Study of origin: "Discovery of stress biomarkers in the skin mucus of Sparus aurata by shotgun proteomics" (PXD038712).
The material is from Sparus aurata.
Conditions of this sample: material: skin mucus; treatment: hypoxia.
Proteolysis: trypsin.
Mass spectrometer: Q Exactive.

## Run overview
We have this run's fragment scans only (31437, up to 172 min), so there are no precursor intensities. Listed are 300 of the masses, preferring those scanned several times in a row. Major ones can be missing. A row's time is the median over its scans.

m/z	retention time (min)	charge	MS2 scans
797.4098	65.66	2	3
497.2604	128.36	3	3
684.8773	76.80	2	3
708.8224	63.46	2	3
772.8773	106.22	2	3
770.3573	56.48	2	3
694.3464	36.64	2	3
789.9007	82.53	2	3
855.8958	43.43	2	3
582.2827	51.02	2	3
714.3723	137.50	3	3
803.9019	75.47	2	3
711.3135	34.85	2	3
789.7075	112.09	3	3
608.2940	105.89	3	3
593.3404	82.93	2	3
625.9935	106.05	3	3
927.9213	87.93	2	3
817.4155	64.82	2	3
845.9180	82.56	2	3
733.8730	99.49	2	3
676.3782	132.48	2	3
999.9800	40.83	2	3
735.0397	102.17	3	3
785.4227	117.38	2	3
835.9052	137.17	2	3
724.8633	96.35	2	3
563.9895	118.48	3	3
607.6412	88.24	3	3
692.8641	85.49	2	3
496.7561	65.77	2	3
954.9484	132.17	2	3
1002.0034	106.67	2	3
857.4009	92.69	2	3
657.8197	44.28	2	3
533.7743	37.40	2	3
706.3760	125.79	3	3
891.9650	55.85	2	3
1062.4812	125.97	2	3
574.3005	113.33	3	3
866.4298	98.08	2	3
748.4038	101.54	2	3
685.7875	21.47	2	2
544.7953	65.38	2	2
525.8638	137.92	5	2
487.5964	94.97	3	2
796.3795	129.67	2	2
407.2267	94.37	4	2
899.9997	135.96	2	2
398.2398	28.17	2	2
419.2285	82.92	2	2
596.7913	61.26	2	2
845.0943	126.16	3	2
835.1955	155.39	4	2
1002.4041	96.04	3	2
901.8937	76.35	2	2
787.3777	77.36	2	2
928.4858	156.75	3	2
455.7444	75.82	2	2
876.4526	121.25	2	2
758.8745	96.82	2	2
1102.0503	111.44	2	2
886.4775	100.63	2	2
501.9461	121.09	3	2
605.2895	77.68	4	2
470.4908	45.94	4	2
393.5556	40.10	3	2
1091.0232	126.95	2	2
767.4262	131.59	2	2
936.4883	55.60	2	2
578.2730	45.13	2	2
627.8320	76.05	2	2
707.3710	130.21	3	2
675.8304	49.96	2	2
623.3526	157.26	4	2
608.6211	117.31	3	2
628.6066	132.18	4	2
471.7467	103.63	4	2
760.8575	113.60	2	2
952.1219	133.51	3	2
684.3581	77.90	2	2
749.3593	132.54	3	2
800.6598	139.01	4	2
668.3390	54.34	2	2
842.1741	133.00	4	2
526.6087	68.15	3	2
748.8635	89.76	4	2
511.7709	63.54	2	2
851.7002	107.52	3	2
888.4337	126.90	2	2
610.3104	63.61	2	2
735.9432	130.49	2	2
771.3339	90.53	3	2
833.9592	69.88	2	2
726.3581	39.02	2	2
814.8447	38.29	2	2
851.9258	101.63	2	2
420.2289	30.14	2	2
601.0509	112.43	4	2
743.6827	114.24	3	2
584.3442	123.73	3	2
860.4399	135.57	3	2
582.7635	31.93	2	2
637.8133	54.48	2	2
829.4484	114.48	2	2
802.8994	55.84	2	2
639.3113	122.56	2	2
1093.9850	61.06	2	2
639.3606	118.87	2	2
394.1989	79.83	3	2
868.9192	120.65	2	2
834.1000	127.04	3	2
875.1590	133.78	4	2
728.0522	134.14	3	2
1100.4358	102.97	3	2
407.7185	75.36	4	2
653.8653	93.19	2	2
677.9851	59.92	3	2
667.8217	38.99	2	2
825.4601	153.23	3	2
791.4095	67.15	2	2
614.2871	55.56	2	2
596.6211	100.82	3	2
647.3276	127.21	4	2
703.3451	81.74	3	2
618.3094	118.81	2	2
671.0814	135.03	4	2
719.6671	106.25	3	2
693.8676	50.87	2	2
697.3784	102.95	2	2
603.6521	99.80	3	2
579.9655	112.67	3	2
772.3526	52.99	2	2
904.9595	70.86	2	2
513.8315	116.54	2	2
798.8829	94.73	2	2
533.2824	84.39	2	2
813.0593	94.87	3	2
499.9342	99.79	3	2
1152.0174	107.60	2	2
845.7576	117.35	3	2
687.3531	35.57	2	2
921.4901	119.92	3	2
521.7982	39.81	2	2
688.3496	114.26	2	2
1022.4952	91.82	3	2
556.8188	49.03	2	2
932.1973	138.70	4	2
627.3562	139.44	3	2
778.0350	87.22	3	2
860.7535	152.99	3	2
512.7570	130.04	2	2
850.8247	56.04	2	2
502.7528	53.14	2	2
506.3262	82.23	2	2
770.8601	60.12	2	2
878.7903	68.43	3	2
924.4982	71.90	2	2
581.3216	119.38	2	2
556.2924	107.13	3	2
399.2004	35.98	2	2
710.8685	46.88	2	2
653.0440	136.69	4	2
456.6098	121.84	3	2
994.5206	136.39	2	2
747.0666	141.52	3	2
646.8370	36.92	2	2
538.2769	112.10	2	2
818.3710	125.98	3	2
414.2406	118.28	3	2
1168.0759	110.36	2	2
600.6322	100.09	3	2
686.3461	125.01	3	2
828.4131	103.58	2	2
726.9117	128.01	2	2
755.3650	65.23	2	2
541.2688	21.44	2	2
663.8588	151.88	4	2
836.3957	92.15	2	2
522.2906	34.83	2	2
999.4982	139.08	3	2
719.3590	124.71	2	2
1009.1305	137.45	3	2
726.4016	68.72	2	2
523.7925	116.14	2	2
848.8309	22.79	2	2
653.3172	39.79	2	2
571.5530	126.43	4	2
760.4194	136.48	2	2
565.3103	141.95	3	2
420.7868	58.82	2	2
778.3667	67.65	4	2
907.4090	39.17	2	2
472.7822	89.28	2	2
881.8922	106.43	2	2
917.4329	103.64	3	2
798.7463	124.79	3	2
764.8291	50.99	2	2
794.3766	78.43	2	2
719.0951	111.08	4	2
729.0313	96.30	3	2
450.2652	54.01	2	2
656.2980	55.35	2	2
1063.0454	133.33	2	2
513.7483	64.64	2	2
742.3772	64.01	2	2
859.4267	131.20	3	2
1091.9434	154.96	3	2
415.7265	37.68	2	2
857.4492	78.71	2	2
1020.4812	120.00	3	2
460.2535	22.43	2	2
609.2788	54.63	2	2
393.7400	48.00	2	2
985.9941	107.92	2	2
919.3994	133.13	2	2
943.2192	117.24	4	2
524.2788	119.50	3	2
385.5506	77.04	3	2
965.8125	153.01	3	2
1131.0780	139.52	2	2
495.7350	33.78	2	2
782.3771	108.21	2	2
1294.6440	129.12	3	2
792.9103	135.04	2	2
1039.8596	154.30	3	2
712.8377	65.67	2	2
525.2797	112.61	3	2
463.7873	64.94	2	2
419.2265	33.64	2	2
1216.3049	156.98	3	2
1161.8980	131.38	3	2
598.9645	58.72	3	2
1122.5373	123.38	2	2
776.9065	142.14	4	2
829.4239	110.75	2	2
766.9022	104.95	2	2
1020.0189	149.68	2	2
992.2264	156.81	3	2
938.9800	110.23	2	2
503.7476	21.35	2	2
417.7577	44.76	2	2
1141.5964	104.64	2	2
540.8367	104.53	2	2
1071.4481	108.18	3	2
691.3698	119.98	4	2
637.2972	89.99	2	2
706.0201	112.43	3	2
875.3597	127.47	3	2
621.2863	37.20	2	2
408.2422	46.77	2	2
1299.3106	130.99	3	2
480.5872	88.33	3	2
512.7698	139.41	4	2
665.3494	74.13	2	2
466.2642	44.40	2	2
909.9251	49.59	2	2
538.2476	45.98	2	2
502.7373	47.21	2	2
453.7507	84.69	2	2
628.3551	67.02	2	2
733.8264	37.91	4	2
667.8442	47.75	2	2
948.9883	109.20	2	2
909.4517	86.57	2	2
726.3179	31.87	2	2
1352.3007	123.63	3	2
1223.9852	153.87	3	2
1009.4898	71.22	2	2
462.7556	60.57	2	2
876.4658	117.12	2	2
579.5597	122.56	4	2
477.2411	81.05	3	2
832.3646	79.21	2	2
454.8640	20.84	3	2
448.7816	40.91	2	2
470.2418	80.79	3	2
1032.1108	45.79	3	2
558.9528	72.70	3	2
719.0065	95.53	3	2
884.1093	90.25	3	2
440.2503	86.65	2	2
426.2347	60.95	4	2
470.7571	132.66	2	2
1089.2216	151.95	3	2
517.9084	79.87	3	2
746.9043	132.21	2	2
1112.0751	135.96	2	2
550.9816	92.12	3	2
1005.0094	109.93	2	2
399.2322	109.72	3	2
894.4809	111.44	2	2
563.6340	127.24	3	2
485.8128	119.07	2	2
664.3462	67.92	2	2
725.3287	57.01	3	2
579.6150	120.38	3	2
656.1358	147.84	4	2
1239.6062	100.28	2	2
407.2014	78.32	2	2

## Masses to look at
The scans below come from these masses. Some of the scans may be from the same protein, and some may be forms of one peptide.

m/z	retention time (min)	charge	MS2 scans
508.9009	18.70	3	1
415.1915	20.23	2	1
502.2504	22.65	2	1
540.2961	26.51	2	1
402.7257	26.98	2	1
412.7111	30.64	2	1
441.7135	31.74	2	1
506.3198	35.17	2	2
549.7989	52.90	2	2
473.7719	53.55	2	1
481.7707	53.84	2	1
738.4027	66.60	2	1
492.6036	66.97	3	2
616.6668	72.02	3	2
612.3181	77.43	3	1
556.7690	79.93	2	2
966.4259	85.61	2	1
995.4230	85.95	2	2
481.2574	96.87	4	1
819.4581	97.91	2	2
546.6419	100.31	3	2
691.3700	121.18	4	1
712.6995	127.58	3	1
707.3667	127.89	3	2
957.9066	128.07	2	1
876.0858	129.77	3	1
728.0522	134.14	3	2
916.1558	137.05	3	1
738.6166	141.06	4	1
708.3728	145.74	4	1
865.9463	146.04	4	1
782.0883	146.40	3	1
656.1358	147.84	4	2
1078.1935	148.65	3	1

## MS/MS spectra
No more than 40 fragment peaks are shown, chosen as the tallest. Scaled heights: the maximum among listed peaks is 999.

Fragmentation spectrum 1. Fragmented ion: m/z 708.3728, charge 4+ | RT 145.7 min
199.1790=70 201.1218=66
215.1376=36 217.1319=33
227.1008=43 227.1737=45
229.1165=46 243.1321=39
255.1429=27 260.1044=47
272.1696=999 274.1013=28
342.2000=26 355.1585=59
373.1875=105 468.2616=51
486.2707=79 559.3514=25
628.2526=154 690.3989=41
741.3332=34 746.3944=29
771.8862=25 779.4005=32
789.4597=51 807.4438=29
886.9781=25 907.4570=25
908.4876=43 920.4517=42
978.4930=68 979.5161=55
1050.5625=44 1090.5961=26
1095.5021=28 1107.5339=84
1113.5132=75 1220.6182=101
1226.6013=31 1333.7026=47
Peak annotations: 272.1696 y2 | 628.2526 PEQSAD internal | 373.1875 b3 | 486.2707 b4 | 1113.5132 b10 | 199.1790 LL-28 internal | 201.1218 DL-28 internal | 355.1585 PEQ internal | 979.5161 y9 | 468.2616 b4-18 | 260.1044 b2 | 229.1165 DL internal | 227.1737 LL internal | 1050.5625 y10 | 227.1008 PE internal | 908.4876 y8 | 243.1321 LE internal | 215.1376 LE-28 internal | 1226.6013 b11 | 807.4438 y7 | 746.3944 y14^2 | 1095.5021 b10-18 | 274.1013 SAD internal | 255.1429 y2-17 | 342.2000 DLL internal
Potential peptides: {"QMLLPEQSADLLLEAQAATGHIIDPR": 0.90}
Source protein: Desmoplakin b (LOC115591463, A0A671W225)

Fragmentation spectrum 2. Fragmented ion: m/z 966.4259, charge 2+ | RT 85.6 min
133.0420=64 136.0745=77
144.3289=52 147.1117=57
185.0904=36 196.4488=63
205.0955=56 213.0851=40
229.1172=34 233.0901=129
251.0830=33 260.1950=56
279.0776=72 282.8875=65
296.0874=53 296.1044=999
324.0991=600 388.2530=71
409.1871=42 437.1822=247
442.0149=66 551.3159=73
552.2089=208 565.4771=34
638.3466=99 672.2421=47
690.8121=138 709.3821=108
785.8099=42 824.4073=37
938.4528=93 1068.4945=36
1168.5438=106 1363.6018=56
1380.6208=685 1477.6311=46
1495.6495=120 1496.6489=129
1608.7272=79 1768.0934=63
Peak annotations: 296.1044 a2 | 1380.6208 y13 | 324.0991 b2 | 437.1822 b3 | 552.2089 b4 | 690.8121 y13^2 | 1496.6489 y14+i | 1495.6495 y14 | 709.3821 y7 | 1168.5438 y11 | 638.3466 y6 | 938.4528 y9 | 1608.7272 y15 | 136.0745 imm(Y) | 551.3159 y5 | 388.2530 y4 | 133.0420 a1 | 147.1117 y1 | 260.1950 y2 | 1363.6018 y13-17 | 672.2421 PDTEND internal | 1477.6311 y14-18 | 409.1871 a3 | 213.0851 DP internal | 824.4073 y8 | 185.0904 DP-28 internal | 229.1172 LD internal
Potential peptides: {"C[Carbamidomethyl]YLDPDTENDASYGALK": 0.90}
Source protein: Desmoplakin b (LOC115591463, A0A671W225)

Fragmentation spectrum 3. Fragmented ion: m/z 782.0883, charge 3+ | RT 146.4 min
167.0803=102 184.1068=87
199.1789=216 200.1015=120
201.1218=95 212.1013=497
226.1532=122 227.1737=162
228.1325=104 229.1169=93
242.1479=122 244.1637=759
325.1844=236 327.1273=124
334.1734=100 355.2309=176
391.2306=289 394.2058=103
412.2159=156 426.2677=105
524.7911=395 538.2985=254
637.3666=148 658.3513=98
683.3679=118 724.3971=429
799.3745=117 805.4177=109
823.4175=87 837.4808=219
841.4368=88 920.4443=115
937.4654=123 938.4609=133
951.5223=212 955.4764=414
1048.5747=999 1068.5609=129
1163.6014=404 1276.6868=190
Peak annotations: 1048.5747 y9 | 244.1637 y2 | 212.1013 PN internal | 724.3971 y6 | 955.4764 b10 | 1163.6014 y10 | 524.7911 y9^2 | 391.2306 y3 | 538.2985 y4 | 325.1844 PNL internal | 837.4808 y7 | 199.1789 a2 | 951.5223 y8 | 1276.6868 y11 | 355.2309 b3 | 227.1737 b2 | 412.2159 PNLS internal | 637.3666 y5 | 938.4609 b10-18+i | 1068.5609 b11 | 327.1273 DPN internal | 937.4654 b10-18 | 226.1532 y2-18 | 242.1479 LQ internal | 200.1015 QA internal | 683.3679 b6 | 426.2677 b4 | 228.1325 NL internal | 334.1734 SVF internal | 658.3513 PNLSVF internal | 201.1218 LS internal | 229.1169 LD internal | 841.4368 b8 | 823.4175 b8-18 | 184.1068 PN-28 internal
Potential peptides: {"LLQAQESAGGILDPNLSVFFPK": 0.99}
Source protein: Desmoplakin b (LOC115591463, A0A671W225)

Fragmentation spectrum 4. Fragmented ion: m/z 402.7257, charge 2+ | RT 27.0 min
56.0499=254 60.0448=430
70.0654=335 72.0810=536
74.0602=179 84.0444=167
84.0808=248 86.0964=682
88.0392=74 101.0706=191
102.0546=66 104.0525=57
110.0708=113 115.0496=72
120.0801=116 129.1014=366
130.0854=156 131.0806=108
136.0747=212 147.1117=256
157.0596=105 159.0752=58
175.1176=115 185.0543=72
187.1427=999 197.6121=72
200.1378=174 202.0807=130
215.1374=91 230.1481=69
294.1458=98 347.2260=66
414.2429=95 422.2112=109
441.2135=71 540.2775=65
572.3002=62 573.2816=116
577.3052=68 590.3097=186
Peak annotations: 187.1427 a2 | 86.0964 imm(L/I) | 60.0448 imm(S) | 129.1014 y1-18 | 147.1117 y1 | 84.0808 imm(K-17) | 101.0706 imm(Q) | 590.3097 y5 | 74.0602 a1 | 84.0444 imm(Q-17) | 130.0854 y1-17 | 573.2816 y5-17 | 215.1374 b2 | 88.0392 imm(D) | 347.2260 y3 | 572.3002 y5-18
Potential peptides: {"TIQDSLK": 0.90}
Source protein: Desmoplakin b (LOC115591463, A0A671W225)

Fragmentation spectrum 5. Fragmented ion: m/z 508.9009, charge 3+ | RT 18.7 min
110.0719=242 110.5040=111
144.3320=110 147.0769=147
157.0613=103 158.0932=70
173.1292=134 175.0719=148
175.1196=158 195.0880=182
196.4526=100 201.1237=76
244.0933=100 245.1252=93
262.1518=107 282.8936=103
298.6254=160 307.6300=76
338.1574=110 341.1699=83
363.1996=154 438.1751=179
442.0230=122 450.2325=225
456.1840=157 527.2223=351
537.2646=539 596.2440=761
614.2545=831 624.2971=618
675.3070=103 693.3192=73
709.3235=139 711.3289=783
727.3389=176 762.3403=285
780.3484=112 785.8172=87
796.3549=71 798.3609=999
Peak annotations: 798.3609 y8 | 614.2545 b7 | 711.3289 y7 | 596.2440 b7-18 | 624.2971 y6 | 537.2646 y5 | 527.2223 b6 | 110.0719 imm(H) | 450.2325 y4 | 195.0880 b2 | 438.1751 b5-18 | 727.3389 b8 | 298.6254 b7-18^2 | 175.1196 y1 | 456.1840 b5 | 363.1996 y3 | 175.0719 SS internal | 147.0769 SS-28 internal | 709.3235 b8-18 | 173.1292 SL-28 internal | 780.3484 y8-18 | 262.1518 y2 | 157.0613 SS-18 internal | 245.1252 y2-17 | 307.6300 b7^2 | 201.1237 SL internal | 693.3192 y7-18 | 796.3549 b9-18 | 158.0932 y1-17
Potential peptides: {"HGSSSASLSSSSSTSR": 0.99}
Source protein: Desmoplakin b (LOC115591463, A0A671W225)

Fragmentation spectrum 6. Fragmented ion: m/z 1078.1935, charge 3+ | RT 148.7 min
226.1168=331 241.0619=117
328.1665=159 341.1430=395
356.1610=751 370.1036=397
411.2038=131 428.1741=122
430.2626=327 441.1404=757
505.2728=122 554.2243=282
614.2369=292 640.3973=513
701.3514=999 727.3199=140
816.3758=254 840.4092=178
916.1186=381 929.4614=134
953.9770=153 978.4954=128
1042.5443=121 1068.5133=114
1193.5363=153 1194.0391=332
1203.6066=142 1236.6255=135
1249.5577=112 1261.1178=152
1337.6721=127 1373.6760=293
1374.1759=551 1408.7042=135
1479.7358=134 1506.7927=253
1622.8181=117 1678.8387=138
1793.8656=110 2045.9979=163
Peak annotations: 701.3514 y6 | 356.1610 b3 | 1374.1759 y26^2+i | 341.1430 PQD internal | 1373.6760 y26^2 | 614.2369 PQDSAD internal | 816.3758 y7 | 328.1665 a3 | 953.9770 y18^2 | 1261.1178 y24^2 | 1203.6066 y23^2 | 1678.8387 y16 | 1408.7042 y13 | 1236.6255 y11 | 929.4614 y8 | 1479.7358 y14 | 1337.6721 y12 | 428.1741 PQDS internal | 1042.5443 y9 | 1793.8656 y17
Potential peptides: {"[Gln->pyro-Glu]-QMLMPQDSADLLLDAQAATGHIIDPTNNQK": 0.99}
Source protein: Desmoplakin b (LOC115591463, A0A671W225)

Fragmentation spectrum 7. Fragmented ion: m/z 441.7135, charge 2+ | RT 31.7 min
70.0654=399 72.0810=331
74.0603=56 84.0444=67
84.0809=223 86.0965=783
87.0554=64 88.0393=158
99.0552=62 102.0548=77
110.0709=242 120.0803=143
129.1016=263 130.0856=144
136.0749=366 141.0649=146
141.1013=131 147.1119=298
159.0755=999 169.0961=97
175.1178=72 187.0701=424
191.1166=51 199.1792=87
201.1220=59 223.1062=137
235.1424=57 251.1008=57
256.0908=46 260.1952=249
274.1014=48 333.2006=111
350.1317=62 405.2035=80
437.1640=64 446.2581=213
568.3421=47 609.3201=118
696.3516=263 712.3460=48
Peak annotations: 159.0755 a2 | 86.0965 imm(L/I) | 187.0701 b2 | 136.0749 imm(Y) | 147.1119 y1 | 129.1016 y1-18 | 696.3516 y6 | 260.1952 y2 | 84.0809 imm(K-17) | 446.2581 y4 | 88.0393 a1 | 130.0856 y1-17 | 223.1062 SY-28 internal | 609.3201 y5 | 102.0548 imm(E) | 84.0444 imm(E-18) | 437.1640 b4 | 350.1317 YGE internal | 251.1008 SY internal | 274.1014 b3 | 256.0908 b3-18
Potential peptides: {"DASYGELK": 0.99}
Source protein: Desmoplakin b (LOC115591463, A0A671W225)

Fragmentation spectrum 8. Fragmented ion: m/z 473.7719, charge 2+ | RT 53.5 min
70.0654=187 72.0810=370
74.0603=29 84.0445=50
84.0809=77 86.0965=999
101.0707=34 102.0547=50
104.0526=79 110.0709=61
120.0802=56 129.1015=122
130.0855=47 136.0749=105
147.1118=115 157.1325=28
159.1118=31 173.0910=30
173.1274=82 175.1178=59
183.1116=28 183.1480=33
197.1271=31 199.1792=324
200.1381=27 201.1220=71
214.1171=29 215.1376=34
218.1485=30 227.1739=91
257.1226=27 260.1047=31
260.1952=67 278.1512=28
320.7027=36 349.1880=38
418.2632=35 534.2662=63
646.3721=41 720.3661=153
Peak annotations: 86.0965 imm(L/I) | 72.0810 imm(V) | 199.1792 a2 | 720.3661 y7 | 129.1015 y1-18 | 147.1118 y1 | 227.1739 b2 | 173.1274 LS-28 internal | 104.0526 imm(M) | 84.0809 imm(K-17) | 201.1220 LS internal | 534.2662 y5 | 84.0445 imm(Q-17) | 130.0855 y1-17 | 349.1880 y3 | 101.0707 imm(Q) | 183.1116 LS-18 internal | 278.1512 y2 | 257.1226 GQA internal
Potential peptides: {"LLSVGQAMK": 0.99}
Source protein: Desmoplakin b (LOC115591463, A0A671W225)

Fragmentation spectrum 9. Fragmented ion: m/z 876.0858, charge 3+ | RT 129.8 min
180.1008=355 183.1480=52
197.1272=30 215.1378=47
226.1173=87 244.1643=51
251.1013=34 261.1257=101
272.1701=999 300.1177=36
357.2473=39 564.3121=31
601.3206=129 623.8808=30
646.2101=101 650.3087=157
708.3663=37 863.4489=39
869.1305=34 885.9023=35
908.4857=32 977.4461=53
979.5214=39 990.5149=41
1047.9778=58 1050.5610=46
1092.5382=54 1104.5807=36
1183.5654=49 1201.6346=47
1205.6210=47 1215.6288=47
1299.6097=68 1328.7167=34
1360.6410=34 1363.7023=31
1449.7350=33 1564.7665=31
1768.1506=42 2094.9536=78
Peak annotations: 272.1701 y2 | 261.1257 b2 | 646.2101 PSDC[Carbamidomethyl]AD internal | 1183.5654 y22^2 | 1050.5610 y10 | 979.5214 y9 | 300.1177 PSD internal | 908.4857 y8 | 1363.7023 y13 | 197.1272 b2-64
Potential peptides: {"IM[Oxidation]PSDC[Carbamidomethyl]ADMLLNAQAATGHIIDPR": 0.90}
Source protein: Desmoplakin b (LOC115591463, A0A671W225)

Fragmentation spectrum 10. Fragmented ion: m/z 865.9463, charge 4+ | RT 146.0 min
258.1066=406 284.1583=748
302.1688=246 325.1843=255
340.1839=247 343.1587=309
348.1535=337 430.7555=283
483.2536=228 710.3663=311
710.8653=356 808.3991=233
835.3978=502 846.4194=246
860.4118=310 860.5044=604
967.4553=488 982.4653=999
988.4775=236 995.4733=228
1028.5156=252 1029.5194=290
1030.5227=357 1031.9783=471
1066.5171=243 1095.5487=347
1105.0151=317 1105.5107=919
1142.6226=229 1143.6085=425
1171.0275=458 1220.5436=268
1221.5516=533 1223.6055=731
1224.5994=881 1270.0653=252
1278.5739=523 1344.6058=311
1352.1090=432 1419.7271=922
Peak annotations: 982.4653 y8 | 1419.7271 y13 | 1224.5994 y11+i | 1223.6055 y11 | 835.3978 y7 | 710.8653 y13^2+i | 1095.5487 y9 | 710.3663 y13^2 | 325.1843 PVGA internal | 340.1839 PIE internal | 483.2536 b5-18
Potential peptides: {"NISSVSISLASPIETVGEQEPVGAIFDTETLEK": 0.60}
Source protein: Desmoplakin b (LOC115591463, A0A671W225), if the peptide is right

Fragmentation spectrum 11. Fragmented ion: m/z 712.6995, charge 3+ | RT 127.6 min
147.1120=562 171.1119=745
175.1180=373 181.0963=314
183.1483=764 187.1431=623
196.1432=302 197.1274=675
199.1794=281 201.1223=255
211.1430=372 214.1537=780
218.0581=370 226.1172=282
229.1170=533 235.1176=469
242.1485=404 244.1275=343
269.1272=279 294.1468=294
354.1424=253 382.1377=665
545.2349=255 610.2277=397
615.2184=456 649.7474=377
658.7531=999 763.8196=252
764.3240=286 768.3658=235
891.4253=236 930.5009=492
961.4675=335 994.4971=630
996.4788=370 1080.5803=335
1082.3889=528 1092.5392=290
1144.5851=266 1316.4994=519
Peak annotations: 214.1537 a2 | 994.4971 y8 | 147.1120 y1 | 930.5009 y8-64 | 242.1485 b2 | 996.4788 b9-18 | 294.1468 y2 | 891.4253 y15^2 | 768.3658 b7-18
Potential peptides: {"QLLDC[Carbamidomethyl]GVLDKPTFNQLM[Oxidation]K": 0.90}
Source protein: Desmoplakin b (LOC115591463, A0A671W225)

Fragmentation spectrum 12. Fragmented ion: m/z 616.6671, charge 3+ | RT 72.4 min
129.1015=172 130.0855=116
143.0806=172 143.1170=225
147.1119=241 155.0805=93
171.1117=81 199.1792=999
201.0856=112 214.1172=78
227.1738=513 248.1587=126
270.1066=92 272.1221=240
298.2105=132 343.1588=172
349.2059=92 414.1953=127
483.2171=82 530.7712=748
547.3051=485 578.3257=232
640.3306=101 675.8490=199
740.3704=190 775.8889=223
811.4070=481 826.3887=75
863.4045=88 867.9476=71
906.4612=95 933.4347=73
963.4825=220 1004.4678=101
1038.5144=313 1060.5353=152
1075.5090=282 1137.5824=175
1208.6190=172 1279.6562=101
Peak annotations: 199.1792 a2 | 227.1738 b2 | 547.3051 y5 | 811.4070 y16^2 | 1038.5144 y9 | 147.1119 y1 | 272.1221 AAE internal | 143.1170 AV-28 internal | 775.8889 y15^2 | 963.4825 y8-18 | 675.8490 y13^2 | 740.3704 y14^2 | 1137.5824 y10 | 129.1015 y1-18 | 143.0806 AA internal | 343.1588 AAEA internal | 1208.6190 y11 | 298.2105 b3 | 248.1587 y2 | 130.0855 y1-17 | 201.0856 AE internal | 640.3306 y12^2 | 1279.6562 y12 | 349.2059 y3 | 171.1117 AV internal | 214.1172 AAA internal | 867.9476 y17^2
Potential peptides: {"LLAAEAAAVGYRDPTTTK": 0.99}
Source protein: Desmoplakin b (LOC115591463, A0A671W225)

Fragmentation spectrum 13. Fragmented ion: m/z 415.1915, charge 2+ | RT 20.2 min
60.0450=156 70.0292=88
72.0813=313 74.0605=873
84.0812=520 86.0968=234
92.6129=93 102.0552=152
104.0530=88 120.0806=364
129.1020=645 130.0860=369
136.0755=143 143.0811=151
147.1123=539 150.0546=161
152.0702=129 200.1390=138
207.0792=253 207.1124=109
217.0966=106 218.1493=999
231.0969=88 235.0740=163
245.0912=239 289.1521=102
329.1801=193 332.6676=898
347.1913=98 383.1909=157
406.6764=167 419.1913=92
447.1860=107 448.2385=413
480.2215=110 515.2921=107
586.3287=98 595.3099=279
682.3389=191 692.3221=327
Peak annotations: 218.1493 y2 | 332.6676 y6-18^2 | 74.0605 imm(T) | 129.1020 y1-18 | 147.1123 y1 | 84.0812 imm(K-17) | 448.2385 y4 | 130.0860 y1-17 | 120.0806 imm(F) | 595.3099 y5 | 207.0792 a2 | 329.1801 y3-18 | 682.3389 y6 | 406.6764 prec-17^2 | 235.0740 b2 | 383.1909 prec-64^2 | 60.0450 imm(S) | 102.0552 imm(E) | 200.1390 y2-18 | 289.1521 y5-18^2 | 347.1913 y3 | 419.1913 b4-64 | 104.0530 imm(M) | 231.0969 TE internal
Potential peptides: {"M[Oxidation]SFTEAK": 0.99}
Source protein: Desmoplakin b (LOC115591463, A0A671W225)

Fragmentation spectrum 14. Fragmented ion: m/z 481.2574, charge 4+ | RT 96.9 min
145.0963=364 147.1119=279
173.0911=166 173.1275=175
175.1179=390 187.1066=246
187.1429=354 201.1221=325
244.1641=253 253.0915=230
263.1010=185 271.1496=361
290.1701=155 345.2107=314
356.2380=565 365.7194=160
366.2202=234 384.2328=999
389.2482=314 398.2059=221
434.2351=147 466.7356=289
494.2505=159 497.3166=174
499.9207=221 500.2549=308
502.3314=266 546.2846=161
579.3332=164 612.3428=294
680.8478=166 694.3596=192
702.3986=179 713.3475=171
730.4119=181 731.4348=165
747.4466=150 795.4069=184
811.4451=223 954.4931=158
Peak annotations: 384.2328 b3 | 356.2380 a3 | 271.1496 b2 | 201.1221 LS internal | 612.3428 b5 | 147.1119 y1 | 244.1641 y2 | 366.2202 b3-18 | 398.2059 b10^3 | 730.4119 y7 | 173.1275 LS-28 internal | 497.3166 b4 | 713.3475 y13^2 | 546.2846 y5 | 954.4931 y9 | 434.2351 y8^2
Potential peptides: {"RNLLDENLSHALSQSPK": 0.99}
Source protein: Desmoplakin b (LOC115591463, A0A671W225)

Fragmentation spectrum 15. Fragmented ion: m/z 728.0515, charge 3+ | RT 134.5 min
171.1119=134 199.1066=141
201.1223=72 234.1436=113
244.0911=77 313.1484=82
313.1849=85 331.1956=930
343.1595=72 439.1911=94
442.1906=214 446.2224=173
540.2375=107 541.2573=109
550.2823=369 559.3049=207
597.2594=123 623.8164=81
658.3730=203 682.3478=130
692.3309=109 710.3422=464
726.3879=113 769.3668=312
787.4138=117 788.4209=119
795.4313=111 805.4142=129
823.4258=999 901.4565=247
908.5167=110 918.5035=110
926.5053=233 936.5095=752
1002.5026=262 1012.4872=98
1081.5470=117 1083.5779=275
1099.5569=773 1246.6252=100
Peak annotations: 823.4258 b8 | 331.1956 y3 | 1099.5569 y10 | 936.5095 b9 | 710.3422 b7 | 550.2823 y10^2 | 1083.5779 b10 | 1002.5026 y9 | 901.4565 y8 | 442.1906 PTNE internal | 559.3049 y5 | 658.3730 y6 | 446.2224 y4 | 199.1066 PT internal | 171.1119 GL internal | 682.3478 a7 | 805.4142 b8-18 | 597.2594 b6 | 788.4209 y7+i | 1081.5470 y10-18 | 787.4138 y7 | 234.1436 y2 | 795.4313 a8 | 908.5167 a9 | 918.5035 b9-18 | 692.3309 b7-18 | 541.2573 PTNEV internal | 540.2375 b5 | 1246.6252 y11 | 439.1911 b4 | 313.1849 y3-18 | 313.1484 PTN internal | 623.8164 y11^2 | 244.0911 NE internal | 343.1595 NEV internal
Potential peptides: {"TEAHTGLLLFPTNEVLDPSK": 0.99}
Source protein: Desmoplakin b (LOC115591463, A0A671W225)

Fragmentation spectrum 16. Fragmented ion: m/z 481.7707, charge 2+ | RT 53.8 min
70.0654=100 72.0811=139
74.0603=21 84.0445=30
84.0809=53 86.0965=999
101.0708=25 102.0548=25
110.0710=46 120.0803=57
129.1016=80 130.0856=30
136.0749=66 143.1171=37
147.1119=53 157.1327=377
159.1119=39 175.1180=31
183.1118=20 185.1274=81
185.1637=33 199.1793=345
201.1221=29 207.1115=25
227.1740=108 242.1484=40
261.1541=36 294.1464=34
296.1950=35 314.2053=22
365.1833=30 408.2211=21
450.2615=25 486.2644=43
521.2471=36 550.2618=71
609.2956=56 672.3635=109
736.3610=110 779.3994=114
Relative to scan 8, this peptide measures about 16.00 Da heavier. Shared peaks include that scan's b2 and y1. Shifted by that mass: that scan's y2 to 294.1464, y3 to 365.1833, y5 to 550.2618, y7 to 736.3610.
Peak annotations: 86.0965 imm(L/I) | 199.1793 a2 | 72.0811 imm(V) | 736.3610 y7 | 672.3635 y7-64 | 227.1740 b2 | 129.1016 y1-18 | 550.2618 y5 | 84.0809 imm(K-17) | 147.1119 y1 | 486.2644 y5-64 | 296.1950 b3-18 | 294.1464 y2 | 130.0856 y1-17 | 84.0445 imm(Q-17) | 365.1833 y3 | 201.1221 LS internal | 101.0708 imm(Q) | 314.2053 b3 | 183.1118 LS-18 internal
Potential peptides: {"LLSVGQAM[Oxidation]K": 0.99}
Source protein: Desmoplakin b (LOC115591463, A0A671W225)
Likely also present: AIGISNFNK/2 at m/z 482.27, with 185.1274 b2 | 242.1484 b3 | 261.1541 y2 | 408.2211 y3 | 609.2956 y5 | 779.3994 y7

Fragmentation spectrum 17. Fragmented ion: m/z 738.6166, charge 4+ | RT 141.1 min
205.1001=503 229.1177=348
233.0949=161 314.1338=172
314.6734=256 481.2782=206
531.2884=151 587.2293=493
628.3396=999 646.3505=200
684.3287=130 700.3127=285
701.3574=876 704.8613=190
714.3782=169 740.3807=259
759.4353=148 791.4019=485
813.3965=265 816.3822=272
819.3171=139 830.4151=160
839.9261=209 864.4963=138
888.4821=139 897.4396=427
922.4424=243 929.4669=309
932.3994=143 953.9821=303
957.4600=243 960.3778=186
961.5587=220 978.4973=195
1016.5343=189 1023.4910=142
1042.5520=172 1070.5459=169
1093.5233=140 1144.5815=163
Peak annotations: 701.3574 y6 | 205.1001 a2 | 587.2293 PTDSAD internal | 897.4396 y17^2 | 929.4669 y8 | 953.9821 y18^2 | 816.3822 y7 | 740.3807 y14^2 | 839.9261 y16^2 | 704.8613 y13^2 | 1042.5520 y9 | 314.1338 PTD internal | 233.0949 b2 | 932.3994 b9 | 819.3171 b8 | 684.3287 y6-17
Potential peptides: {"TMPTDSADLLLDAQAATGHIIDPTNNQK": 0.90}
Source protein: Desmoplakin b (LOC115591463, A0A671W225)

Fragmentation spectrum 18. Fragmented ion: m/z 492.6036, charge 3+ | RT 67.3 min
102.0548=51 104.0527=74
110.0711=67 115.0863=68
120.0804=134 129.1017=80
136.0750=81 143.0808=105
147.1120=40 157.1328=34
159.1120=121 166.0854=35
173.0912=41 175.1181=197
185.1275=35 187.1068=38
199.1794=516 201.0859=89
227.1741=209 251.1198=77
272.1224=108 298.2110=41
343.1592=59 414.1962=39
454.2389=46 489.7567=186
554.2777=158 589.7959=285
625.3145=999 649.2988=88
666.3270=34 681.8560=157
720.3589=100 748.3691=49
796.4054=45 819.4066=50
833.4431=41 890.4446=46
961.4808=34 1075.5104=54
Peak annotations: 625.3145 y12^2 | 199.1794 a2 | 589.7959 y11^2 | 227.1741 b2 | 175.1181 y1 | 489.7567 y9^2 | 554.2777 y10^2 | 681.8560 y13^2 | 272.1224 AAE internal | 143.0808 AA internal | 201.0859 AE internal | 649.2988 y5-17 | 136.0750 imm(Y) | 115.0863 AA-28 internal | 343.1592 AAEA internal | 102.0548 imm(E) | 819.4066 y7-17 | 748.3691 y6-17 | 890.4446 y8-17 | 454.2389 y8^2 | 173.0912 AE-28 internal | 298.2110 b3 | 185.1275 LA internal | 157.1328 LA-28 internal | 961.4808 y9-17 | 666.3270 y5
Potential peptides: {"LLAAEAAAVGYRDR": 0.99}
Source protein: Desmoplakin b (LOC115591463, A0A671W225)

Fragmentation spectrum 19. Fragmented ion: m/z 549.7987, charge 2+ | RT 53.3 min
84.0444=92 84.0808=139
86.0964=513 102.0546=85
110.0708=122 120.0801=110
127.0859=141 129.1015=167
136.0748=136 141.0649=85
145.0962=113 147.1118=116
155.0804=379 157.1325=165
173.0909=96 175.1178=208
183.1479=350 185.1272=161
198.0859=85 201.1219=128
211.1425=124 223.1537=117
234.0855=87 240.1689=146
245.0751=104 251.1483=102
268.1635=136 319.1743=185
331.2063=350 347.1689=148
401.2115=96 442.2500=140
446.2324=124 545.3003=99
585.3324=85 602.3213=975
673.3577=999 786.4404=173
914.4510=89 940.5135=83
Peak annotations: 673.3577 y7 | 602.3213 y6 | 86.0964 imm(L/I) | 155.0804 GP internal | 183.1479 PI-28 internal | 331.2063 y3 | 175.1178 y1 | 786.4404 y8 | 157.1325 IA-28 internal | 185.1272 IA internal | 127.0859 GP-28 internal | 442.2500 y9^2 | 268.1635 GPI internal | 211.1425 PI internal | 446.2324 y4 | 545.3003 y5 | 141.0649 b2-18 | 198.0859 b3-18 | 940.5135 y10
Potential peptides: {"GTGPIAGVDVGR": 0.99}
Source protein: Desmoplakin b (LOC115591463, A0A671W225)

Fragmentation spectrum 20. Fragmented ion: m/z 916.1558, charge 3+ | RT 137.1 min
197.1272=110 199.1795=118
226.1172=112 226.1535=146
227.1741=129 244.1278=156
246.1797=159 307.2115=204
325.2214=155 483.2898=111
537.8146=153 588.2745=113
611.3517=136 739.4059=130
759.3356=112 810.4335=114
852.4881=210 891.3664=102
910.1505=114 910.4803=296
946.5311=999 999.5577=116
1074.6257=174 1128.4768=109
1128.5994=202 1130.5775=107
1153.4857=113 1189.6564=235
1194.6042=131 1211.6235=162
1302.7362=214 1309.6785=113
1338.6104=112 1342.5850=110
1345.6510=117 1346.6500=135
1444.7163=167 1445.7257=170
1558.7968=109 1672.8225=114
Peak annotations: 946.5311 y8 | 910.4803 prec-17^3 | 1189.6564 y10 | 1302.7362 y11 | 852.4881 b8 | 307.2115 b3-18 | 1128.5994 b10 | 1074.6257 y9 | 1445.7257 b13+i | 1444.7163 b13 | 1211.6235 y21^2 | 246.1797 y2 | 244.1278 DK internal | 325.2214 b3 | 537.8146 y9^2 | 226.1535 b2 | 611.3517 b6 | 1346.6500 b12+i | 1194.6042 b21^2 | 739.4059 b7 | 1345.6510 b12 | 999.5577 b9 | 1672.8225 b15 | 910.1505 prec-18^3 | 588.2745 PTFNQ internal | 1309.6785 y23^2 | 483.2898 b5 | 197.1272 PV internal | 1130.5775 b20^2
Potential peptides: {"KPVSAQQLFEC[Carbamidomethyl]GVLDKPTFNQLVK": 0.99}
Source protein: Desmoplakin b (LOC115591463, A0A671W225)

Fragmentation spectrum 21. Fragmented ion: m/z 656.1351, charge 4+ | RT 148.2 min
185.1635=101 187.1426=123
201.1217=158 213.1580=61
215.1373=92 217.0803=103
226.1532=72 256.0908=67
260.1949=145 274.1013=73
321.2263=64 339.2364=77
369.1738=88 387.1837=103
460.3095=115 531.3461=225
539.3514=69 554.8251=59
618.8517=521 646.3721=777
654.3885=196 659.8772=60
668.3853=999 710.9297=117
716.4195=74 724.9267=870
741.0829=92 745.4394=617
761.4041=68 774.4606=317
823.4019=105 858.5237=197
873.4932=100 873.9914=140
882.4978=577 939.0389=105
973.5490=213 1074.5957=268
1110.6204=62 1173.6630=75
Peak annotations: 668.3853 b12^2 | 724.9267 b13^2 | 646.3721 y6 | 745.4394 y7 | 882.4978 b16^2 | 618.8517 b11^2 | 774.4606 b14^2 | 1074.5957 y10 | 531.3461 y5 | 973.5490 y9 | 858.5237 y8 | 201.1217 TV internal | 260.1949 y2 | 873.9914 b16-17^2 | 187.1426 y3^2 | 460.3095 y4 | 939.0389 b17^2 | 217.0803 TD internal | 387.1837 DASL internal | 185.1635 VL-28 internal | 873.4932 b16-18^2 | 215.1373 IT internal | 339.2364 b3 | 1173.6630 y11 | 716.4195 b13-17^2 | 274.1013 DAS internal | 226.1532 b2 | 539.3514 b5 | 256.0908 DAS-18 internal | 321.2263 b3-18 | 213.1580 VL internal | 659.8772 b12-17^2 | 554.8251 b10^2
Potential peptides: {"KPITVQGLRDQVLVTDLVDASLLK": 0.99}
Source protein: Desmoplakin b (LOC115591463, A0A671W225)

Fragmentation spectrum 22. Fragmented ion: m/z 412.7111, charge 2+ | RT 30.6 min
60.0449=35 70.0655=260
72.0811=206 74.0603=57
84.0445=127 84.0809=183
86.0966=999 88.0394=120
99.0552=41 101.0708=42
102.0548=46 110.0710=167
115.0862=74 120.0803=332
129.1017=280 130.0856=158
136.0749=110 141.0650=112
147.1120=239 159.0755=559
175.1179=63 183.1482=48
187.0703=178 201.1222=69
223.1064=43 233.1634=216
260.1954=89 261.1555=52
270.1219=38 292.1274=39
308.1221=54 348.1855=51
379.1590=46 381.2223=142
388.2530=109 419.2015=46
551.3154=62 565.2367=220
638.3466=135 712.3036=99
Relative to scan 2, the neutral mass is about 1107.43 Da lighter. Recurring here: that scan's y1, y2, y4, y5 and y6.
Peak annotations: 86.0966 imm(L/I) | 159.0755 a2 | 129.1017 y1-18 | 147.1120 y1 | 84.0809 imm(K-17) | 187.0703 b2 | 130.0856 y1-17 | 638.3466 y6 | 88.0394 a1 | 136.0749 imm(Y) | 388.2530 y4 | 260.1954 y2 | 551.3154 y5 | 308.1221 SYG internal | 379.1590 ASYG internal | 292.1274 YGA internal | 60.0449 imm(S)
Potential peptides: {"DASYGALK": 0.99}
Source protein: Desmoplakin b (LOC115591463, A0A671W225)

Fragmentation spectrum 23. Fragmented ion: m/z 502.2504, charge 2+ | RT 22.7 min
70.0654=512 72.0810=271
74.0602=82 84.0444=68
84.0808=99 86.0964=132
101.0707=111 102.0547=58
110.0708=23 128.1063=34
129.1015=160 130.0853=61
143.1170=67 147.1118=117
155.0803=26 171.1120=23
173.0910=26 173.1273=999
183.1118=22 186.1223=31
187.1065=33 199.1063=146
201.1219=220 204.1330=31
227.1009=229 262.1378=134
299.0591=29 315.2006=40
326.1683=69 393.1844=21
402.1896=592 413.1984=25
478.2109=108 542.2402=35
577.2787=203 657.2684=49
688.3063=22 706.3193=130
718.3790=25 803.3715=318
Peak annotations: 173.1273 a2 | 402.1896 y7^2 | 70.0654 imm(P) | 803.3715 y7 | 72.0810 imm(V) | 227.1009 PE internal | 201.1219 b2 | 577.2787 y5 | 129.1015 y1-18 | 199.1063 PE-28 internal | 262.1378 y2 | 706.3193 y6 | 147.1118 y1 | 478.2109 y4 | 84.0808 imm(K-17) | 74.0602 a1 | 326.1683 VPE internal | 84.0444 imm(E-18) | 130.0853 y1-17 | 102.0547 imm(E) | 657.2684 PEVSED internal | 542.2402 PEVSE internal | 187.1065 VS internal | 413.1984 PEVS internal | 688.3063 y6-18 | 183.1118 b2-18 | 393.1844 y7-18^2
Potential peptides: {"TVPEVSEDK": 0.99}
Source protein: Desmoplakin b (LOC115591463, A0A671W225)

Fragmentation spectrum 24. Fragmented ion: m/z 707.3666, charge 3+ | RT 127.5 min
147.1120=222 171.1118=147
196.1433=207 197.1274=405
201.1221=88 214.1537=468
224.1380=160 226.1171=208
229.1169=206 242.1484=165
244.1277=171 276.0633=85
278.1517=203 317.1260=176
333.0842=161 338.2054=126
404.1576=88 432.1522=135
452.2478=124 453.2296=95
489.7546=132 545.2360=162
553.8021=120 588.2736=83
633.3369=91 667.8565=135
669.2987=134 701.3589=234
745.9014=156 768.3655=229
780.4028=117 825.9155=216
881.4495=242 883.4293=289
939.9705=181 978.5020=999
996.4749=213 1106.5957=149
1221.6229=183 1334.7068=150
Compared with scan 11, this peptide measures about 16.00 Da lighter. Recurring here: scan 11's b2 and y1. Shifted by that mass, divided by the ion's charge: that scan's y2 to 278.1517, y8 to 978.5020, y15^2 to 883.4293.
Peak annotations: 978.5020 y8 | 214.1537 a2 | 883.4293 y15^2 | 881.4495 y7 | 701.3589 prec-18^3 | 768.3655 b7-18 | 147.1120 y1 | 825.9155 y14^2 | 996.4749 b9-18 | 229.1169 LD internal | 278.1517 y2 | 1221.6229 y10 | 939.9705 y16^2 | 317.1260 C[Carbamidomethyl]GV internal | 244.1277 DK internal | 242.1484 b2 | 333.0842 DC[Carbamidomethyl]G internal | 224.1380 b2-18 | 745.9014 y13^2 | 1334.7068 y11 | 1106.5957 y9 | 432.1522 DC[Carbamidomethyl]GV internal | 667.8565 y11^2 | 669.2987 b6-18 | 489.7546 y8^2 | 338.2054 b3-17 | 452.2478 b4-18 | 553.8021 y9^2 | 780.4028 y6 | 453.2296 b4-17 | 633.3369 y5 | 201.1221 LD-28 internal | 276.0633 DC[Carbamidomethyl] internal | 588.2736 PTFNQ internal
Potential peptides: {"QLLDC[Carbamidomethyl]GVLDKPTFNQLMK": 0.99}
Source protein: Desmoplakin b (LOC115591463, A0A671W225)

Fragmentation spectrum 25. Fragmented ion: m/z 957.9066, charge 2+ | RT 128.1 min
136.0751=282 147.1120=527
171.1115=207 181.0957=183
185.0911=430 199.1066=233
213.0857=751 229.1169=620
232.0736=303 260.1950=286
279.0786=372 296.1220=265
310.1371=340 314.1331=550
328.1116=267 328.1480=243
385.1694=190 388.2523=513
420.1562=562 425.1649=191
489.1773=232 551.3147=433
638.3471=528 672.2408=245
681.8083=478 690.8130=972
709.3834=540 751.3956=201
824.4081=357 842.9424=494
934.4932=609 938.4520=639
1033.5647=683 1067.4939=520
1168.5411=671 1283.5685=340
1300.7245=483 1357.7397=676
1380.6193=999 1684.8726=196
Relative to scan 2, this peptide measures about 17.04 Da lighter. Recurring here: scan 2's y5, y6, y7, y8, y9, y11, y13 and y13^2.
Peak annotations: 1380.6193 y13 | 690.8130 y13^2 | 213.0857 DP internal | 1168.5411 y11 | 938.4520 y9 | 229.1169 LD internal | 420.1562 b3 | 314.1331 PDT internal | 709.3834 y7 | 638.3471 y6 | 147.1120 y1 | 1067.4939 y10 | 388.2523 y4 | 681.8083 y13-18^2 | 551.3147 y5 | 185.0911 DP-28 internal | 279.0786 a2 | 824.4081 y8 | 1283.5685 y12 | 260.1950 y2 | 136.0751 imm(Y) | 328.1116 DPD internal | 296.1220 PDT-18 internal | 672.2408 PDTEND internal
Potential peptides: {"C[Pyro-carbamidomethyl]YLDPDTENDASYGALK": 0.70}
Source protein: Desmoplakin b (LOC115591463, A0A671W225), if the peptide is right

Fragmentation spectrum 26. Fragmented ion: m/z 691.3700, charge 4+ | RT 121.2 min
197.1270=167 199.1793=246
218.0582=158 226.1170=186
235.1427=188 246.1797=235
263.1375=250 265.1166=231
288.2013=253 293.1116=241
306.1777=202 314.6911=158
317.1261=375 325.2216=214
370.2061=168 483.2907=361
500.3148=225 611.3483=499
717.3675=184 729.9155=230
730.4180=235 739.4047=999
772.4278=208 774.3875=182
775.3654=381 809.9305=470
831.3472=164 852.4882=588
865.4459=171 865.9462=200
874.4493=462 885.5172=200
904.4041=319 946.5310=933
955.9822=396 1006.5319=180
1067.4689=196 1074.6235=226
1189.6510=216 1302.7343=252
Peak annotations: 739.4047 b7 | 946.5310 y8 | 852.4882 b8 | 611.3483 b6 | 809.9305 y14^2 | 874.4493 y15^2 | 955.9822 y16^2 | 317.1261 C[Carbamidomethyl]GV internal | 483.2907 b5 | 1302.7343 y11 | 293.1116 YE internal | 730.4180 y13^2+i | 246.1797 y2 | 265.1166 YE-28 internal | 729.9155 y13^2 | 1074.6235 y9 | 1189.6510 y10 | 325.2216 b3 | 306.1777 b6^2 | 865.9462 y15-17^2 | 865.4459 y15-18^2 | 370.2061 b7^2 | 197.1270 PV internal | 218.0582 C[Carbamidomethyl]G internal
Potential peptides: {"KPVSAQQLYEC[Carbamidomethyl]GVLDKPTFNQLVK": 0.99}
Source protein: Desmoplakin b (LOC115591463, A0A671W225)

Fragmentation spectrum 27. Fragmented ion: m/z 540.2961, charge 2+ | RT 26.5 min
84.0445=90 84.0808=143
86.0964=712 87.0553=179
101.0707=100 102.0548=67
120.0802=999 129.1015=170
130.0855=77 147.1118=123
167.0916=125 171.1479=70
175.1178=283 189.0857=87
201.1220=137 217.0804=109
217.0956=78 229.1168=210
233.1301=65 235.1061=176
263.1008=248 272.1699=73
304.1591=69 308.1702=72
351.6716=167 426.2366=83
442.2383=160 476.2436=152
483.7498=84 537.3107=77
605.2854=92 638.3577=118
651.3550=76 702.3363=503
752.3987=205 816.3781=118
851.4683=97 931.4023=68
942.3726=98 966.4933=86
Peak annotations: 86.0964 imm(L/I) | 175.1178 y1 | 229.1168 b2 | 752.3987 y6 | 87.0553 imm(N) | 84.0808 imm(K-17) | 201.1220 a2 | 638.3577 y5 | 851.4683 y7 | 966.4933 y8 | 483.7498 y8^2 | 426.2366 y7^2 | 537.3107 y4
Potential peptides: {"IDVNTAYKR": 0.99}
Source protein: Desmoplakin b (LOC115591463, A0A671W225)
Likely also present: FDNPETAER/2 at m/z 539.74, with 263.1008 b2 | 304.1591 y2 | 476.2436 y4 | 605.2854 y5 | 702.3363 y6 | 816.3781 y7 | 931.4023 y8

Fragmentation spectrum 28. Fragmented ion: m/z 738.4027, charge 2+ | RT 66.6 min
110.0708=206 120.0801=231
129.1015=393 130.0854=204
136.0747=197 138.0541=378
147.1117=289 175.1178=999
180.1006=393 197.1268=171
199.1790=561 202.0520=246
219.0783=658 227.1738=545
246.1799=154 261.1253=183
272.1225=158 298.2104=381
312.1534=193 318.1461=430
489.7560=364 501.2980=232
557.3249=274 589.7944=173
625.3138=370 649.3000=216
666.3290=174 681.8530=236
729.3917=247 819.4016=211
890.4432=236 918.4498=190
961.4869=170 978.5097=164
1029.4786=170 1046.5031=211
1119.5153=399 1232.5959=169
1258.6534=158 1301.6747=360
The same neutral mass as scan 18, in a different charge state. Recurring here: scan 18's b2, b3, y1, y5, y9^2, y11^2, y12^2 and y13^2.
Peak annotations: 175.1178 y1 | 199.1790 a2 | 227.1738 b2 | 298.2104 b3 | 625.3138 y12^2 | 489.7560 y9^2 | 1301.6747 b13 | 729.3917 prec-18^2 | 681.8530 y13^2 | 890.4432 y8-17 | 649.3000 y5-17 | 819.4016 y7-17 | 136.0747 imm(Y) | 666.3290 y5 | 589.7944 y11^2 | 961.4869 y9-17 | 1232.5959 y12-17 | 978.5097 y9 | 272.1225 AAE internal
Potential peptides: {"LLAAEAAAVGYRDR": 0.90}
Source protein: Desmoplakin b (LOC115591463, A0A671W225)

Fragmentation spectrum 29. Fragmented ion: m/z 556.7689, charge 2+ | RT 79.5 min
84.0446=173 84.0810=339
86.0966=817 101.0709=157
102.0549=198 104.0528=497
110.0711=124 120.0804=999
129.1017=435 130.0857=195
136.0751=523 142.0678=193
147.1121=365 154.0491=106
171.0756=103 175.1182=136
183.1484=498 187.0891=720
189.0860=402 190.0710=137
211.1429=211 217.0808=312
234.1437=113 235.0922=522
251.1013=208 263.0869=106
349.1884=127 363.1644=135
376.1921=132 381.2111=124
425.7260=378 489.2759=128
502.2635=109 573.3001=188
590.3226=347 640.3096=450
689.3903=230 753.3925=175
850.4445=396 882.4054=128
Peak annotations: 86.0966 imm(L/I) | 136.0751 imm(Y) | 235.0922 a2 | 104.0528 imm(M) | 640.3096 y5 | 129.1017 y1-18 | 850.4445 y7 | 425.7260 y7^2 | 147.1121 y1 | 84.0810 imm(K-17) | 130.0857 y1-17 | 573.3001 PIYQA internal | 753.3925 y6 | 84.0446 imm(Q-17) | 101.0709 imm(Q) | 363.1644 YQA internal | 349.1884 y3 | 502.2635 PIYQ internal | 263.0869 b2
Potential peptides: {"MMPIYQAMK": 0.99}
Source protein: Desmoplakin b (LOC115591463, A0A671W225)
Likely also present: TIHNDPGFVVTLSNR/3 at m/z 557.29, with 175.1182 y1 | 376.1921 y3 | 489.2759 y4 | 590.3226 y5 | 689.3903 y6 | 882.4054 b8

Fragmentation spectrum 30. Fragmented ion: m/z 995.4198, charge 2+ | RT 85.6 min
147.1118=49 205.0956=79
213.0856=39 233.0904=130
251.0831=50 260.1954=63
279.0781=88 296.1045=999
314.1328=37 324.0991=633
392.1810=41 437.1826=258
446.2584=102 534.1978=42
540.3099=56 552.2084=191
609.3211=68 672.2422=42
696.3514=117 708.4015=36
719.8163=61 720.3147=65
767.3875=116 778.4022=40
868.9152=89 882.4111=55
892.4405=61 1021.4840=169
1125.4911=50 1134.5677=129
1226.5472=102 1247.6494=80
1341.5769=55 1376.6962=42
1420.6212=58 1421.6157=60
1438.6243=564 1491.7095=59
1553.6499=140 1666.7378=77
Against scan 7, this peptide measures about 1107.41 Da heavier. The peaks in common include scan 7's y1, y2, y4, y5 and y6.
Peak annotations: 296.1045 a2 | 324.0991 b2 | 1438.6243 y13 | 437.1826 b3 | 552.2084 b4 | 1553.6499 y14 | 696.3514 y6 | 767.3875 y7 | 1226.5472 y11 | 446.2584 y4 | 1666.7378 y15 | 609.3211 y5 | 720.3147 y13^2+i | 260.1954 y2 | 719.8163 y13^2 | 1421.6157 y13-18+i | 1420.6212 y13-18 | 1341.5769 y12 | 882.4111 y8 | 1125.4911 y10 | 147.1118 y1 | 672.2422 PDTEND internal | 534.1978 b4-18 | 392.1810 YLD internal | 213.0856 DP internal | 314.1328 PDT internal
Potential peptides: {"C[Carbamidomethyl]YLDPDTENDASYGELK": 0.99}
Source protein: Desmoplakin b (LOC115591463, A0A671W225)

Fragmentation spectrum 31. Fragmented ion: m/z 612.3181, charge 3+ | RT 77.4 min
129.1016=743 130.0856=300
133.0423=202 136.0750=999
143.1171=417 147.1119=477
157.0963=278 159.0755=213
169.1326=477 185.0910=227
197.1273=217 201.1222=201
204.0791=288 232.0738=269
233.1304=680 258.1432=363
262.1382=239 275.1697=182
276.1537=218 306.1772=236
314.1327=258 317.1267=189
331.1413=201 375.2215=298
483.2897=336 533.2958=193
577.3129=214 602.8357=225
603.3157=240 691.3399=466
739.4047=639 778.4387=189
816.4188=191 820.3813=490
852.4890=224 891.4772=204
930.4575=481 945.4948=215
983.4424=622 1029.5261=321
Against scan 26, the neutral mass is about 927.52 Da lighter. Shared peaks include scan 26's b5, b6^2, b7 and b8. Shifted by that mass: scan 26's y10 to 262.1382 (y2 here), y11 to 375.2215 (y3 here).
Peak annotations: 136.0750 imm(Y) | 129.1016 y1-18 | 739.4047 b7 | 983.4424 y8 | 820.3813 y7 | 147.1119 y1 | 691.3399 y6 | 258.1432 VSA internal | 483.2897 b5 | 130.0856 y1-17 | 375.2215 y3 | 262.1382 y2 | 306.1772 b6^2 | 852.4890 b8 | 133.0423 imm(C(cam)) | 317.1267 C[Carbamidomethyl]GV internal
Potential peptides: {"KPVSAQQLYEC[Carbamidomethyl]GVLDK": 0.99}
Source protein: Desmoplakin b (LOC115591463, A0A671W225)

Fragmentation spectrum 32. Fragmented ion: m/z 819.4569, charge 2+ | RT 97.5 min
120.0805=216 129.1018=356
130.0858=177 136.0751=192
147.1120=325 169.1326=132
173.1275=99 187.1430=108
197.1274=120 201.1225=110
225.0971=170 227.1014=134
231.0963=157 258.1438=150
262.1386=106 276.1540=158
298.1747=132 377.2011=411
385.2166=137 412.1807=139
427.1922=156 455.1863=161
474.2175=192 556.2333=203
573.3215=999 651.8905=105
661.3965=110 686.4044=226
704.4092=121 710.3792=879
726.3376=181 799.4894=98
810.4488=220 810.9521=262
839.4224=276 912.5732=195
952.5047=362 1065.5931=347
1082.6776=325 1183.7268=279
Peak annotations: 573.3215 y5 | 377.2011 y3 | 952.5047 b9 | 129.1018 y1-18 | 1065.5931 b10 | 1082.6776 y10 | 147.1120 y1 | 1183.7268 y11 | 839.4224 b8 | 810.9521 prec-18^2+i | 686.4044 y6 | 810.4488 prec-18^2 | 556.2333 b5 | 912.5732 y8 | 726.3376 b7 | 130.0858 y1-17 | 225.0971 SH internal | 455.1863 b4 | 276.1540 y2 | 231.0963 b2 | 427.1922 a4 | 258.1438 y2-18 | 298.1747 PVT internal | 169.1326 PV-28 internal | 704.4092 y13^2 | 197.1274 PV internal | 201.1225 VT internal | 651.8905 y12-18^2 | 173.1275 VT-28 internal | 799.4894 y7
Potential peptides: {"TESHTGLLLLPVTEK": 0.99}
Source protein: Desmoplakin b (LOC115591463, A0A671W225)

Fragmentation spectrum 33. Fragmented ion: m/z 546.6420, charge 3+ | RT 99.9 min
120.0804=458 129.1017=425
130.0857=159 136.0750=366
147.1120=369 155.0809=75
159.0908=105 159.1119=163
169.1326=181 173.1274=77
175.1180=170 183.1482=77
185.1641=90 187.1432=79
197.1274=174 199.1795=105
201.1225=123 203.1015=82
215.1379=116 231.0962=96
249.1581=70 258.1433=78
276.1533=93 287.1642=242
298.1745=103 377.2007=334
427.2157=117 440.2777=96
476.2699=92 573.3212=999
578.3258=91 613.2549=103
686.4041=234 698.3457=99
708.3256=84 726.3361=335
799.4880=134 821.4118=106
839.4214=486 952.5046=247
The same neutral mass as scan 32, in a different charge state, but 2 min later. The peaks in common include that scan's b8, b9, y1, y2, y3, y5, y6 and y7.
Peak annotations: 573.3212 y5 | 839.4214 b8 | 129.1017 y1-18 | 147.1120 y1 | 726.3361 b7 | 377.2007 y3 | 952.5046 b9 | 287.1642 y5^2 | 686.4041 y6 | 169.1326 PV-28 internal | 197.1274 PV internal | 130.0857 y1-17 | 799.4880 y7 | 201.1225 VT internal | 427.2157 PVTE internal | 821.4118 b8-18 | 613.2549 b6 | 298.1745 PVT internal | 698.3457 a7 | 231.0962 b2 | 276.1533 y2 | 476.2699 y4 | 708.3256 b7-18 | 203.1015 a2 | 258.1433 y2-18 | 173.1274 VT-28 internal
Potential peptides: {"TESHTGLLLLPVTEK": 0.99}
Source protein: Desmoplakin b (LOC115591463, A0A671W225)

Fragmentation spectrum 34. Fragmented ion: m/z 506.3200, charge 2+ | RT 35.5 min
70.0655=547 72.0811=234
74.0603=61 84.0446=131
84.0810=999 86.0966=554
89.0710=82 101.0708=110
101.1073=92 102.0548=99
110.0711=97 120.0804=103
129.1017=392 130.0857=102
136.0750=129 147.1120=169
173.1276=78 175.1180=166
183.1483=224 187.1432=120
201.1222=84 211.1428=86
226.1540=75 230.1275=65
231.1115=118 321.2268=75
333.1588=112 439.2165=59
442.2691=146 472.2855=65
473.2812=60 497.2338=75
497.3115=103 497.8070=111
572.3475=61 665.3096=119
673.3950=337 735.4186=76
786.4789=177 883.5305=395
Peak annotations: 84.0810 imm(K-17) | 86.0966 imm(L/I) | 70.0655 imm(P) | 883.5305 y8 | 673.3950 y6 | 72.0811 imm(V) | 183.1483 PI-28 internal | 786.4789 y7 | 175.1180 y1 | 442.2691 y8^2 | 84.0446 imm(Q-17) | 497.8070 prec-17^2 | 101.0708 imm(Q) | 497.3115 prec-18^2 | 101.1073 a1 | 211.1428 PI internal | 201.1222 TV internal | 173.1276 TV-28 internal | 321.2268 b3-18 | 226.1540 b2 | 572.3475 y5 | 74.0603 imm(T) | 473.2812 y4
Potential peptides: {"KPITVQGLR": 0.99}
Source protein: Desmoplakin b (LOC115591463, A0A671W225)

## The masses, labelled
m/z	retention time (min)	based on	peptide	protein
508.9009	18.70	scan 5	HGSSSASLSSSSSTSR	Desmoplakin b (A0A671W225)
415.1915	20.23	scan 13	M[Oxidation]SFTEAK	Desmoplakin b (A0A671W225)
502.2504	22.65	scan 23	TVPEVSEDK	Desmoplakin b (A0A671W225)
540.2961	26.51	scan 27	IDVNTAYKR	Desmoplakin b (A0A671W225)
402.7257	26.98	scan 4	TIQDSLK	Desmoplakin b (A0A671W225)
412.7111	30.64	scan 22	DASYGALK	Desmoplakin b (A0A671W225)
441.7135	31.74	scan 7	DASYGELK	Desmoplakin b (A0A671W225)
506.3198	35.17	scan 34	KPITVQGLR	Desmoplakin b (A0A671W225)
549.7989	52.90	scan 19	GTGPIAGVDVGR	Desmoplakin b (A0A671W225)
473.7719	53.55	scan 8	LLSVGQAMK	Desmoplakin b (A0A671W225)
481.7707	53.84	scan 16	LLSVGQAM[Oxidation]K	Desmoplakin b (A0A671W225)
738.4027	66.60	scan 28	LLAAEAAAVGYRDR	Desmoplakin b (A0A671W225)
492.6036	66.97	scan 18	LLAAEAAAVGYRDR	Desmoplakin b (A0A671W225)
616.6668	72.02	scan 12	LLAAEAAAVGYRDPTTTK	Desmoplakin b (A0A671W225)
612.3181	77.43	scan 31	KPVSAQQLYEC[Carbamidomethyl]GVLDK	Desmoplakin b (A0A671W225)
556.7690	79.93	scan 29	MMPIYQAMK	Desmoplakin b (A0A671W225)
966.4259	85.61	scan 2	C[Carbamidomethyl]YLDPDTENDASYGALK	Desmoplakin b (A0A671W225)
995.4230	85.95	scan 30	C[Carbamidomethyl]YLDPDTENDASYGELK	Desmoplakin b (A0A671W225)
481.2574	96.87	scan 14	RNLLDENLSHALSQSPK	Desmoplakin b (A0A671W225)
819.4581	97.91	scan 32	TESHTGLLLLPVTEK	Desmoplakin b (A0A671W225)
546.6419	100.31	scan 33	TESHTGLLLLPVTEK	Desmoplakin b (A0A671W225)
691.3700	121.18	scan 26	KPVSAQQLYEC[Carbamidomethyl]GVLDKPTFNQLVK	Desmoplakin b (A0A671W225)
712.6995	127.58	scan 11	QLLDC[Carbamidomethyl]GVLDKPTFNQLM[Oxidation]K	Desmoplakin b (A0A671W225)
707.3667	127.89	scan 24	QLLDC[Carbamidomethyl]GVLDKPTFNQLMK	Desmoplakin b (A0A671W225)
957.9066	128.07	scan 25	C[Pyro-carbamidomethyl]YLDPDTENDASYGALK (uncertain)	Desmoplakin b (A0A671W225), if the peptide is right
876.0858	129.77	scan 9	IM[Oxidation]PSDC[Carbamidomethyl]ADMLLNAQAATGHIIDPR	Desmoplakin b (A0A671W225)
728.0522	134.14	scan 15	TEAHTGLLLFPTNEVLDPSK	Desmoplakin b (A0A671W225)
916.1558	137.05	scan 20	KPVSAQQLFEC[Carbamidomethyl]GVLDKPTFNQLVK	Desmoplakin b (A0A671W225)
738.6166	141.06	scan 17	TMPTDSADLLLDAQAATGHIIDPTNNQK	Desmoplakin b (A0A671W225)
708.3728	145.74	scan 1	QMLLPEQSADLLLEAQAATGHIIDPR	Desmoplakin b (A0A671W225)
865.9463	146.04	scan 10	NISSVSISLASPIETVGEQEPVGAIFDTETLEK (uncertain)	Desmoplakin b (A0A671W225), if the peptide is right
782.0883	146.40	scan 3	LLQAQESAGGILDPNLSVFFPK	Desmoplakin b (A0A671W225)
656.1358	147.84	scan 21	KPITVQGLRDQVLVTDLVDASLLK	Desmoplakin b (A0A671W225)
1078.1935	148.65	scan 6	[Gln->pyro-Glu]-QMLMPQDSADLLLDAQAATGHIIDPTNNQK	Desmoplakin b (A0A671W225)

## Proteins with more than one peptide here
- Scans 1, 2, 3, 4, 5, 6, 7, 8, 9, 11, 12, 13, 14, 15, 16, 17, 18, 19, 20, 21, 22, 23, 24, 26, 27, 28, 29, 30, 31, 32, 33 and 34: 28 peptides of Desmoplakin b (LOC115591463, A0A671W225). These scans cover residues 2153-2160, 2198-2215, 2258-2285, 2305-2322, 2396-2403, 2435-2458, 2476-2487, 2613-2646, 2829-2850, 2921-2944, 3116-3132, 3137-3156, 3191-3199, 3228-3257, 3471-3496, 3520-3533, 3623-3637, 3706-3712, 3716-3739, 3781-3789, 3880-3903, 3945-3953, 4060-4068, 4240-4255 and 4550-4556 of its 4676 residues. Scans 10 and 25 may belong here too.